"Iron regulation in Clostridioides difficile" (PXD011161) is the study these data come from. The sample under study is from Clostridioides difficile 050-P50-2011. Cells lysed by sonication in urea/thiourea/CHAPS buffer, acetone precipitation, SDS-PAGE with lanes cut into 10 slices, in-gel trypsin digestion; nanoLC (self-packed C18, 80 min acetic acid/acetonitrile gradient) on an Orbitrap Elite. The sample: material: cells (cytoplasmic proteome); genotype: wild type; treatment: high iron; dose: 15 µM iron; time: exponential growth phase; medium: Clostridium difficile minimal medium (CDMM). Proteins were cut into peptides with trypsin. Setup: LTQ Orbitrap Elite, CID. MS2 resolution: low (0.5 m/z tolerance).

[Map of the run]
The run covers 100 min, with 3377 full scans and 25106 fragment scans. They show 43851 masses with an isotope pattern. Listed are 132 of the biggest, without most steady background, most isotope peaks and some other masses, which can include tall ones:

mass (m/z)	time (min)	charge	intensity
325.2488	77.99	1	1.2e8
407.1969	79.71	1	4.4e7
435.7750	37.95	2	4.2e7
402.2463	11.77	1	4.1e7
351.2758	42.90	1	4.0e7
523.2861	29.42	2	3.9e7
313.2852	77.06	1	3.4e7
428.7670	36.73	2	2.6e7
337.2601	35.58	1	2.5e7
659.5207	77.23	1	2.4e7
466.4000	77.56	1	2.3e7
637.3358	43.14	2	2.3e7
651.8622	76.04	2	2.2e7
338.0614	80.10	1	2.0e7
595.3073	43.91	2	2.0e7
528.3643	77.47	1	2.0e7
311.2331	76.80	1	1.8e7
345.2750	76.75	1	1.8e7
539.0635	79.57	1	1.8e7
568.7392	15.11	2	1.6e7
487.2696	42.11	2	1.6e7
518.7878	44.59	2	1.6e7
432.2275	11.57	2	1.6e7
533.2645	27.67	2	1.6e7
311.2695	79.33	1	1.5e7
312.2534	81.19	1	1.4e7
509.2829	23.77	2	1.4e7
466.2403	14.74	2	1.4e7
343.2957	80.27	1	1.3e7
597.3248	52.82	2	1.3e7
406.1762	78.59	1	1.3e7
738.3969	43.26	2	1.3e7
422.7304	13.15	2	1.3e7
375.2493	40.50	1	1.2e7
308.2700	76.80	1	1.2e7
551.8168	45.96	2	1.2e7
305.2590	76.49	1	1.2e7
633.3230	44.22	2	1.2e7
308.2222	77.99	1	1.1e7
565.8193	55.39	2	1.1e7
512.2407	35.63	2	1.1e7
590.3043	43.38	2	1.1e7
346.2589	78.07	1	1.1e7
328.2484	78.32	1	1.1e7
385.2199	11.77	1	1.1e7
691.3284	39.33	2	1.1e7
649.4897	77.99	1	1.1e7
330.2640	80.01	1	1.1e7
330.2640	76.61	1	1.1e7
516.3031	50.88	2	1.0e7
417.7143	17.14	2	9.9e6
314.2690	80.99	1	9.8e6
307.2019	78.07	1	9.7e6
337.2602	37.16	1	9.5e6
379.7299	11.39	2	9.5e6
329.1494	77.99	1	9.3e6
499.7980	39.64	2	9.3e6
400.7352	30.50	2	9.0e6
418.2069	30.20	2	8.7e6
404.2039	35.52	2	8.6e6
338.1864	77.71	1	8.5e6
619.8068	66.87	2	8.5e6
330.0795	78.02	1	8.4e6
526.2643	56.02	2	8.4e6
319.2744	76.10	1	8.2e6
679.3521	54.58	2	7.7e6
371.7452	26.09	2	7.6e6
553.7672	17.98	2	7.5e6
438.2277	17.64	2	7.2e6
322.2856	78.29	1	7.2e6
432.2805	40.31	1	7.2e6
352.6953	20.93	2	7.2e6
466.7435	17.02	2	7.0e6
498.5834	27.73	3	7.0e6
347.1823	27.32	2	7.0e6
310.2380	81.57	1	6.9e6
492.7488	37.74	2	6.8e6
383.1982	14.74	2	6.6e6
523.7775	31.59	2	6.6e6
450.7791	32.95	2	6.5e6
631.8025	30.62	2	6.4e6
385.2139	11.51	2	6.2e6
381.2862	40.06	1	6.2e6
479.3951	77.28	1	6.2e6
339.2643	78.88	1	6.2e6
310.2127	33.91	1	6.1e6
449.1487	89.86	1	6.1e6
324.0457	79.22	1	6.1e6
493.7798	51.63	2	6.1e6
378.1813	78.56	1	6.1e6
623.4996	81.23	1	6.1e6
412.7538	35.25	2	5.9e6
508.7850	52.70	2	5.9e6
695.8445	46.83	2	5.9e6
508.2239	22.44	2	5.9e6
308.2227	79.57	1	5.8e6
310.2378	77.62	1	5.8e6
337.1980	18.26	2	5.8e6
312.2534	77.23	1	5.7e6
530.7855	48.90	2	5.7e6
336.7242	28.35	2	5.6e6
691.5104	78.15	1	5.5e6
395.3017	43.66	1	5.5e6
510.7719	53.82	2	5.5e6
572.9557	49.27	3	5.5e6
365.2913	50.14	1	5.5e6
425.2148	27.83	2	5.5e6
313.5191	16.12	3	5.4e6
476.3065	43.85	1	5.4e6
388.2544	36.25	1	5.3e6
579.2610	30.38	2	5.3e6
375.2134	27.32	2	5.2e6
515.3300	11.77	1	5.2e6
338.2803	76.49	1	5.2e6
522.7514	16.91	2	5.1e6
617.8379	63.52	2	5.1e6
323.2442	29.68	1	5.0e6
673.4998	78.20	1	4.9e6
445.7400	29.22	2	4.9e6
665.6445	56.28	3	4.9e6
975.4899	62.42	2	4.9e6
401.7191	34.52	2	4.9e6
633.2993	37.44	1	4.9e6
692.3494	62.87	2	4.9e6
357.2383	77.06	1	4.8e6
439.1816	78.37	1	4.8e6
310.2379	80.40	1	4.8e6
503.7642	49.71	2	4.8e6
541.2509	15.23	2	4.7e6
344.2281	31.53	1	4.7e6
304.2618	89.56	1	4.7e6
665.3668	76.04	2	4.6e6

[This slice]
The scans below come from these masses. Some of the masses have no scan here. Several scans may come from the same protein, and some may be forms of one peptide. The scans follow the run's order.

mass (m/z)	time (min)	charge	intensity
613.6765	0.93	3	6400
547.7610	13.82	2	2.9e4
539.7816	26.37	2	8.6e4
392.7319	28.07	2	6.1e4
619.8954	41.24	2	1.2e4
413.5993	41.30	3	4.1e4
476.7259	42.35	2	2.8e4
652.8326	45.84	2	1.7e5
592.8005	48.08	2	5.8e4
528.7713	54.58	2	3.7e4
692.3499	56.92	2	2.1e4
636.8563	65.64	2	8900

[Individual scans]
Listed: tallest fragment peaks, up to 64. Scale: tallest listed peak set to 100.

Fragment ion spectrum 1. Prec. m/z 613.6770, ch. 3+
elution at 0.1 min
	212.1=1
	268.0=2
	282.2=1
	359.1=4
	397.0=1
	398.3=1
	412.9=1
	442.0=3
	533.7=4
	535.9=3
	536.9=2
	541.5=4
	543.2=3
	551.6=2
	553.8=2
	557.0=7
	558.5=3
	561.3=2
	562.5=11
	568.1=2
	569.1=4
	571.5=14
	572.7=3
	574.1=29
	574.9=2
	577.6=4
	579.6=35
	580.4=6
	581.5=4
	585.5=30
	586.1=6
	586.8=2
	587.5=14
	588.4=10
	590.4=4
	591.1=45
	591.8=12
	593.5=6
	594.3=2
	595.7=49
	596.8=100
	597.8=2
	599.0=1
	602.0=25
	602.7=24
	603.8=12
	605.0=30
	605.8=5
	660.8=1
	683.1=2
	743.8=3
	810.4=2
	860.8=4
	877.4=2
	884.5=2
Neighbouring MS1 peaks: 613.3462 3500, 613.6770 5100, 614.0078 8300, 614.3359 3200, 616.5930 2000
Identified fragments: nothing assigned
Call: none found

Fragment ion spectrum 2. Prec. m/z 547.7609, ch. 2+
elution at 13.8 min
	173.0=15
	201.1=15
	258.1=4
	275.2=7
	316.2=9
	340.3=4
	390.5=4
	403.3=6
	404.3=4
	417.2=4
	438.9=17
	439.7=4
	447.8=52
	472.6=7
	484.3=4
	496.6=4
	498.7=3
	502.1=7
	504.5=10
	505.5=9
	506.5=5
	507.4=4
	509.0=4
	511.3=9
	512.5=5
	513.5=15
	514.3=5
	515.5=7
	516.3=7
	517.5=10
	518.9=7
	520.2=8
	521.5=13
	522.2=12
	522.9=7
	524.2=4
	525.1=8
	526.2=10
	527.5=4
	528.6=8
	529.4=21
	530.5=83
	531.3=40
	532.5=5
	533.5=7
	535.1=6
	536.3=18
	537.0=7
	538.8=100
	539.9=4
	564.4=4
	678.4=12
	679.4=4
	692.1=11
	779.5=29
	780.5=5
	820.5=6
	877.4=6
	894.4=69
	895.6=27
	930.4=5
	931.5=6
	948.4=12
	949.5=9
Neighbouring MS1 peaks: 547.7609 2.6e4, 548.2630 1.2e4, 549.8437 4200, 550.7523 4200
Identified fragments: a_2 (173.0), b_2 (201.1), y_2-NH3 (258.1), y_2 (275.2), b_3 (316.2), y_3 (403.3), b_4 (417.2), y_7-H2O^2 (438.9), y_7^2 (447.8), y_8^2 (504.5), y_4 (531.3), a_5 (536.3), precursor-H2O^2 (538.8), b_5 (564.4), y_5 (678.4), y_5 13C (679.4), y_6 (779.5), y_6 13C (780.5), b_7 (820.5), y_7-NH3 (877.4), y_7 (894.4), y_7 13C (895.6), b_8-H2O (930.4), b_8-NH3 (931.5), b_8 (948.4), b_8 13C (949.5)
Call: SLDTM[Oxidation]QQQK (confidence 0.99)
Protein: Putative ATP synthase F0, A subunit (BN1096_560300, A0A069A7T6)

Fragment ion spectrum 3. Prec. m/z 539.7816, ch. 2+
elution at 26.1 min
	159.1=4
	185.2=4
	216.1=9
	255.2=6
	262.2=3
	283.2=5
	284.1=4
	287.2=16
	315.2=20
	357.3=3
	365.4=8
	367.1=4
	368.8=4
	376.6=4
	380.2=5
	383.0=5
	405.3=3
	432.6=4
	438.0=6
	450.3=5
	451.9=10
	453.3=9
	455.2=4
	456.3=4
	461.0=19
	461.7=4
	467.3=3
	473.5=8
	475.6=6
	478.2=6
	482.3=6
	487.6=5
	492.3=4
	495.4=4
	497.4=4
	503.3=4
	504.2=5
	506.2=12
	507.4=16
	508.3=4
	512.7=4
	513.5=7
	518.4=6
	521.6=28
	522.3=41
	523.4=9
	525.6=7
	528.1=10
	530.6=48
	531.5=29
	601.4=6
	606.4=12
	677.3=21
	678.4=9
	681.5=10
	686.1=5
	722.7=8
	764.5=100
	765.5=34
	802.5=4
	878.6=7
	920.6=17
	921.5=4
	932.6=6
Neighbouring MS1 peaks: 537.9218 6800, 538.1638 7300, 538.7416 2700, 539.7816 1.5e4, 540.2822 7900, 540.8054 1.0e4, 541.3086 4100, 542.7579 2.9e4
Identified fragments: b_2 (159.1), b_3 (216.1), a_4 (287.2), b_4 (315.2), y_3 (365.4), y_9-H2O^2 (451.9), b_6-H2O (455.2), y_9^2 (461.0), y_4 (478.2), precursor-H2O^2 (530.6), b_7 (601.4), y_5 (606.4), y_6 (677.3), y_6 13C (678.4), y_7 (764.5), y_7 13C (765.5), y_9 (920.6), y_9 13C (921.5), b_10 (932.6)
Call: SAGVSAQLM[Oxidation]AK (confidence 0.99)
Protein: Large ribosomal subunit protein uL2 (rplB, Q18CG3)

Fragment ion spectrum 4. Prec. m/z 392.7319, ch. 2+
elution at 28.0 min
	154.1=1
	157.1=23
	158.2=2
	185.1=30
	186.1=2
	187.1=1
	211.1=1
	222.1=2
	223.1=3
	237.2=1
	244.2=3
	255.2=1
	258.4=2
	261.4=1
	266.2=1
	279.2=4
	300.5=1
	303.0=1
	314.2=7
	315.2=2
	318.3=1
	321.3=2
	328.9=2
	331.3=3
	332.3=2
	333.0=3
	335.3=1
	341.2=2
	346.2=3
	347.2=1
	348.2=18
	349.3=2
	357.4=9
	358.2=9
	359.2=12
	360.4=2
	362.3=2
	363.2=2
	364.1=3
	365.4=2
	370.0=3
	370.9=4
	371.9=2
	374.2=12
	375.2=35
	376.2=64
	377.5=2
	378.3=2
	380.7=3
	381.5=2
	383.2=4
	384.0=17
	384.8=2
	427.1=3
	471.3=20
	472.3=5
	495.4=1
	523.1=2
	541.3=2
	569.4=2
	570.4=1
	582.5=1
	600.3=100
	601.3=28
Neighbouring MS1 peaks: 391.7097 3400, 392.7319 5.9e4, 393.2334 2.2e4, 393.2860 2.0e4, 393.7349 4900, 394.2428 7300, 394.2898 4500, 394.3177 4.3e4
Identified fragments: a_2 (157.1), b_2 (185.1), y_2 (244.2), b_3 (314.2), y_3-NH3 (341.2), y_6-H2O^2 (348.2), y_6^2 (357.4), y_3 (358.2), precursor-H2O^2 (384.0), y_4 (471.3), y_4 13C (472.3), y_5 (600.3), y_5 13C (601.3)
Call: ALEINPK (confidence 0.95)
Protein: Multiprotein complex assembly protein (NCTC13307_01813, A0A381I8V2)

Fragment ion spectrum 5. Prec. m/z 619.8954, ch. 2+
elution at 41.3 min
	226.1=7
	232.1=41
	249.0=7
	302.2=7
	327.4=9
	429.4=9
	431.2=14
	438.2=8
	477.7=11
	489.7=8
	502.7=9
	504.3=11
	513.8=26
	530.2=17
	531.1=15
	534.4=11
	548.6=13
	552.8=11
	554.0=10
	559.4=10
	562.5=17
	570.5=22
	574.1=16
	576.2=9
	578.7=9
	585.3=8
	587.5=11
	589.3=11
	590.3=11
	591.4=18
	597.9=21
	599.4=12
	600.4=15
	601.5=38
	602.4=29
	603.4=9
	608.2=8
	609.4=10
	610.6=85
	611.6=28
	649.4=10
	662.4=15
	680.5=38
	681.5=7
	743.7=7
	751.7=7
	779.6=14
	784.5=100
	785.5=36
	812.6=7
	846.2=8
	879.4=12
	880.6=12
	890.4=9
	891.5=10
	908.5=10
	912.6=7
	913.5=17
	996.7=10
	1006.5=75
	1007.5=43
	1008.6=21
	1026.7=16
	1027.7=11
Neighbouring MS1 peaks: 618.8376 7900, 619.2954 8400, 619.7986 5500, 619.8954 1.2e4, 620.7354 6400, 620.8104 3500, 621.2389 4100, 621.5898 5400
Identified fragments: b_3 (327.4), b_4-NH3 (438.2), y_10^2 (513.8), b_5-H2O (534.4), y_11^2 (570.5), precursor-H2O^2 (610.6), y_8 (784.5), y_8 13C (785.5), b_8 (879.4), y_9 (912.6), y_10 (1026.7), y_10 13C (1027.7)
Call: VLNKPLTIVGGK (confidence 0.99)
Protein: Ethanolamine utilization protein EutH (KRQ00_001585, A0A9P3TY28)

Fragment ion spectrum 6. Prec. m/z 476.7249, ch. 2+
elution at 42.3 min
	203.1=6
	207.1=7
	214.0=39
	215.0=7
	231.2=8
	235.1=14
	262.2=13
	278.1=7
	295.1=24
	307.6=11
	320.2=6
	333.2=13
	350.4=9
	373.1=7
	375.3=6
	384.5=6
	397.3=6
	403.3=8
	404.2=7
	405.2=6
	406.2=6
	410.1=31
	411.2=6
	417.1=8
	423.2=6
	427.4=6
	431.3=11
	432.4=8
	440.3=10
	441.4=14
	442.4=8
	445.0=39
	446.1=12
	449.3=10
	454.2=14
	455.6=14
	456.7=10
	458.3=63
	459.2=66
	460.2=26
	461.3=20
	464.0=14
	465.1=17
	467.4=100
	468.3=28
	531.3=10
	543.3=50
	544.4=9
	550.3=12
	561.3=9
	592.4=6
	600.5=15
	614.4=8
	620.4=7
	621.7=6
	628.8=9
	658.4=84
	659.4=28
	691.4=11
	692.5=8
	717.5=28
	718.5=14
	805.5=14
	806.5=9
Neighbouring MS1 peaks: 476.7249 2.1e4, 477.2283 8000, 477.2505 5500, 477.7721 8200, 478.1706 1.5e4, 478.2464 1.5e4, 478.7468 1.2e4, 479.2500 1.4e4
Identified fragments: y_2 (262.2), b_2-NH3 (278.1), b_2 (295.1), y_3 (333.2), y_7^2 (403.3), b_3 (410.1), b_3 13C (411.2), precursor-H2O^2 (467.4), y_5 (543.3), y_5 13C (544.4), b_5 (620.4), y_6 (658.4), y_6 13C (659.4), b_6 (691.4), y_7 (805.5), y_7 13C (806.5)
Call: FM[Oxidation]DPLADK (confidence 0.99)
Protein: CDP-diacylglycerol--glycerol-3-phosphate 3-phosphatidyltransferase (pgsA, A0AAX3GVV3)

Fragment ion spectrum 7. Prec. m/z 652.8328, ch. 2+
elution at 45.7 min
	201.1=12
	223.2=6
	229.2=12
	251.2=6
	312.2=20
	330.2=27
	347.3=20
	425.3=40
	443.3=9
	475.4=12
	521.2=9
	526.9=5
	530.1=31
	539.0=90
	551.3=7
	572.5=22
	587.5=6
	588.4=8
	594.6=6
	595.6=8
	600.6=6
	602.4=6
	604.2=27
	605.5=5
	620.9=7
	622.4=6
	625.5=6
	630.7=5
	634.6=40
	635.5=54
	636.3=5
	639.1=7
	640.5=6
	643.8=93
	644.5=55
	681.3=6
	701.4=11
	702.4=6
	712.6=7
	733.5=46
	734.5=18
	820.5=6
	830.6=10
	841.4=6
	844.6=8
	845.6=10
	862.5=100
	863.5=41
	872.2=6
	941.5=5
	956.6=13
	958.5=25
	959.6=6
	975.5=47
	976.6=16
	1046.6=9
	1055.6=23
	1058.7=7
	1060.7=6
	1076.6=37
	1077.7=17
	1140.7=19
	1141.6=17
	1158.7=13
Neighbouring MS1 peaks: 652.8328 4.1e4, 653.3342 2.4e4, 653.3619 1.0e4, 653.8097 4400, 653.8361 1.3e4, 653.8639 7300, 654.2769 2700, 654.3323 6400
Identified fragments: a_2 (201.1), b_2 (229.2), b_3-H2O (312.2), b_3 (330.2), y_3 (347.3), b_4-H2O (425.3), b_4 (443.3), y_4 (475.4), y_9^2 (539.0), b_5 (572.5), y_10^2 (595.6), precursor-H2O^2 (643.8), b_6 (701.4), b_6 13C (702.4), y_6 (733.5), y_6 13C (734.5), b_7 (830.6), y_7-NH3 (845.6), y_7 (862.5), y_7 13C (863.5), b_8-NH3 (941.5), b_8 (958.5), b_8 13C (959.6), y_8 (975.5), y_8 13C (976.6), y_9-H2O (1058.7), y_9 (1076.6), y_9 13C (1077.7), b_10-H2O (1140.7), b_10-H2O 13C (1141.6), b_10 (1158.7)
Call: DLTLEEEQSIK (confidence 0.99)
Protein: Ethanolamine utilization protein EutH (KRQ00_001585, A0A9P3TY28)

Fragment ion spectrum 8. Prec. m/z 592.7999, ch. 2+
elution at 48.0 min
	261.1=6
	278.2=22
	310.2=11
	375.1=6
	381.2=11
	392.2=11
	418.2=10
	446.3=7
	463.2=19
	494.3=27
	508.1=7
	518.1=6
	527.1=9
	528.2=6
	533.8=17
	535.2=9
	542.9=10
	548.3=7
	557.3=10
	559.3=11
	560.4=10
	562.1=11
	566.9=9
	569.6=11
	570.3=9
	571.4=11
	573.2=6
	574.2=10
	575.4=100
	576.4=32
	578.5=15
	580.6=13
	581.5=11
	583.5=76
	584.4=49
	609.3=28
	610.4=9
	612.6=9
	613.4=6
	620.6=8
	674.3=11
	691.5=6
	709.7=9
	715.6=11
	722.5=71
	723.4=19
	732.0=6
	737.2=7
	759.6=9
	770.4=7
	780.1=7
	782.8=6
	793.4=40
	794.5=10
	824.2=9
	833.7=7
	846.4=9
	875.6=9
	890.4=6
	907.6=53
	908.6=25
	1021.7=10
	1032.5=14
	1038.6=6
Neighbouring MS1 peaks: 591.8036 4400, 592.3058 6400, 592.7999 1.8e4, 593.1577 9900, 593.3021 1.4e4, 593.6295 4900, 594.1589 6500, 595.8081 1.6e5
Identified fragments: b_2-NH3 (261.1), b_2 (278.2), y_2 (310.2), b_3-NH3 (375.1), y_3 (381.2), b_3 (392.2), b_4-NH3 (446.3), b_4 (463.2), y_4 (494.3), a_5 (548.3), b_5-NH3 (559.3), precursor-H2O^2 (583.5), y_5 (609.3), y_5 13C (610.4), b_6-NH3 (674.3), b_6 (691.5), y_6 (722.5), y_6 13C (723.4), y_7 (793.4), y_7 13C (794.5), b_8 (875.6), y_8-NH3 (890.4), y_8 (907.6), y_8 13C (908.6), y_9 (1021.7), b_9 (1038.6)
Call: YNNALDLAYK (confidence 0.99)
Protein: Multiprotein complex assembly protein (NCTC13307_01813, A0A381I8V2)

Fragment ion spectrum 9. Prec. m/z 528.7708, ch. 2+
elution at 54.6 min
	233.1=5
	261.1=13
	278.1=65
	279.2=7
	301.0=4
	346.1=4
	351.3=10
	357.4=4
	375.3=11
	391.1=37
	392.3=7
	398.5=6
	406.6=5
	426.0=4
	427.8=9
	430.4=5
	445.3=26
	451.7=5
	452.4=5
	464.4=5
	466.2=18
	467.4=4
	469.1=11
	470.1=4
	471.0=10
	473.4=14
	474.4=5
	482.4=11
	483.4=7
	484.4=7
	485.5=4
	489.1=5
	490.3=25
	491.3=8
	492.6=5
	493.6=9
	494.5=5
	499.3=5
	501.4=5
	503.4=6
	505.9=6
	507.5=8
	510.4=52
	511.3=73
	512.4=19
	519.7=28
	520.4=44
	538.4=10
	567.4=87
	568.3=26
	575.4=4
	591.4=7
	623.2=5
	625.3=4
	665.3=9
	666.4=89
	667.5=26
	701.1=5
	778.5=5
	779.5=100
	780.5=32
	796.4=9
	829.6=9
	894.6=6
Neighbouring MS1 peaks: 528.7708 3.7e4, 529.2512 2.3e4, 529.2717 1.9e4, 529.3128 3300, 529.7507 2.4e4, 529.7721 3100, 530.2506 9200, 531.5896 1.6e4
Identified fragments: b_2-NH3 (261.1), b_2 (278.1), y_3 (351.3), b_3 (391.1), b_3 13C (392.3), y_4 (466.2), y_4 13C (467.4), b_4-NH3 (473.4), b_4-NH3 13C (474.4), b_4 (490.3), b_4 13C (491.3), precursor-H2O^2 (519.7), y_5 (567.4), y_5 13C (568.3), b_5 (591.4), y_6 (666.4), y_6 13C (667.5), y_7 (779.5), y_7 13C (780.5)
Call: YNLVTDFGK (confidence 0.98)
Protein: CDP-diacylglycerol--glycerol-3-phosphate 3-phosphatidyltransferase (pgsA, A0AAX3GVV3)

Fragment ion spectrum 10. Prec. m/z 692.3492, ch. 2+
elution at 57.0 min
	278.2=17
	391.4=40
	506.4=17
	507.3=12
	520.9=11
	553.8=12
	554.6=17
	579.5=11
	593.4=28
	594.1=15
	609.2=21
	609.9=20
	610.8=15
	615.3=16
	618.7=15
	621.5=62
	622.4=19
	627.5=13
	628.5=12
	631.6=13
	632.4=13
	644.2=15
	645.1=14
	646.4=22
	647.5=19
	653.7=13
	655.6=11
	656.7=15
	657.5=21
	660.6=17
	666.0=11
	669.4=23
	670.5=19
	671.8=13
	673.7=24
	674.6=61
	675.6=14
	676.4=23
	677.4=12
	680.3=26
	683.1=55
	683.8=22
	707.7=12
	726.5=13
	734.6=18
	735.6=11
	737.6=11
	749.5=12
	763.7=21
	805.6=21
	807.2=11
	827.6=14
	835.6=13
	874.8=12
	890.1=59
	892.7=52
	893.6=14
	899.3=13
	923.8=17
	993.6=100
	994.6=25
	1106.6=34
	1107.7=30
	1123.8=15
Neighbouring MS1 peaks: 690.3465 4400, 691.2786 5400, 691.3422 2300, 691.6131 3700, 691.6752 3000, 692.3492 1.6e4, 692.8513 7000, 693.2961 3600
Identified fragments: b_2 (278.2), b_3 (391.4), b_5 (579.5), y_5 (621.5), y_5 13C (622.4), b_6-H2O (632.4), precursor-H2O^2 (683.1), y_6 (734.6), b_7 (763.7), y_7 (805.6), y_8 (892.7), y_8 13C (893.6), y_9 (993.6), y_9 13C (994.6), y_10 (1106.6), y_10 13C (1107.7), b_10 (1123.8)
Call: NYITSAINM[Oxidation]VNK (confidence 0.99)
Protein: Multiprotein complex assembly protein (NCTC13307_01813, A0A381I8V2)

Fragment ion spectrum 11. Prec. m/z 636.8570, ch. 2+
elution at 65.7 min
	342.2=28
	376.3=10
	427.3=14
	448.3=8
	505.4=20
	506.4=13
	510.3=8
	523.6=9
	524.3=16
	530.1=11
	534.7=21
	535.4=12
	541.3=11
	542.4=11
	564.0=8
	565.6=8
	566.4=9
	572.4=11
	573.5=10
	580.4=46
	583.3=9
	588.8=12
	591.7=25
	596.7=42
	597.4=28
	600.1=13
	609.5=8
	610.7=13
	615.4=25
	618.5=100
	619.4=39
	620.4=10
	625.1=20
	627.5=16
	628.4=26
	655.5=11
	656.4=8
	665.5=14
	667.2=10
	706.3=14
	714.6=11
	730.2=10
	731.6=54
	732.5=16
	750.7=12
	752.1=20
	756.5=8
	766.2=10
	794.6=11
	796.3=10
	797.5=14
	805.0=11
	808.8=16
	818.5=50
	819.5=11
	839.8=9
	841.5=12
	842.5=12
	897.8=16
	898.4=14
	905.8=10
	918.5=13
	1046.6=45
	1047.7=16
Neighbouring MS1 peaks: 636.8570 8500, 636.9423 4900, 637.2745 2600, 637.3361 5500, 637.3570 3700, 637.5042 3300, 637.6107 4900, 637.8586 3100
Identified fragments: b_3 (342.2), y_3 (376.3), y_4 (505.4), b_5 (542.4), y_10^2 (580.4), y_5 (618.5), y_5 13C (619.4), b_6 (655.5), y_6 (731.6), y_6 13C (732.5), b_7-H2O (750.7), y_7 (818.5), y_7 13C (819.5), b_8 (897.8), y_9 (1046.6), y_9 13C (1047.7)
Call: ILDISLIEDNK (confidence 0.99)
Protein: Multiprotein complex assembly protein (NCTC13307_01813, A0A381I8V2)

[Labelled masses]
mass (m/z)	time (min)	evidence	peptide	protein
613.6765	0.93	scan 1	unassigned	-
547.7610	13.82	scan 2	SLDTM[Oxidation]QQQK	Putative ATP synthase F0, A subunit (A0A069A7T6)
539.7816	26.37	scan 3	SAGVSAQLM[Oxidation]AK	rplB
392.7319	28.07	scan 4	ALEINPK	Multiprotein complex assembly protein (A0A381I8V2)
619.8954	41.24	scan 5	VLNKPLTIVGGK	Ethanolamine utilization protein EutH (A0A9P3TY28)
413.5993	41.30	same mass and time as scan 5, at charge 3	VLNKPLTIVGGK	Ethanolamine utilization protein EutH (A0A9P3TY28)
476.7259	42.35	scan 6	FM[Oxidation]DPLADK	pgsA
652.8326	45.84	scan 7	DLTLEEEQSIK	Ethanolamine utilization protein EutH (A0A9P3TY28)
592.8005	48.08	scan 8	YNNALDLAYK	Multiprotein complex assembly protein (A0A381I8V2)
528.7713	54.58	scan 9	YNLVTDFGK	pgsA
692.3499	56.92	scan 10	NYITSAINM[Oxidation]VNK	Multiprotein complex assembly protein (A0A381I8V2)
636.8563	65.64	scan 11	ILDISLIEDNK	Multiprotein complex assembly protein (A0A381I8V2)

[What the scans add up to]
- Scans 4, 8, 10 and 11: 4 peptides of Multiprotein complex assembly protein (NCTC13307_01813, A0A381I8V2). These scans cover residues 20-30 and 90-118 of its 467 residues.
- Scans 5 and 7: 2 peptides of Ethanolamine utilization protein EutH (KRQ00_001585, A0A9P3TY28). These scans cover residues 258-269 and 355-365 of its 371 residues.
- Scans 6 and 9: 2 peptides of CDP-diacylglycerol--glycerol-3-phosphate 3-phosphatidyltransferase (pgsA, A0AAX3GVV3). These scans cover residues 54-70 of its 180 residues.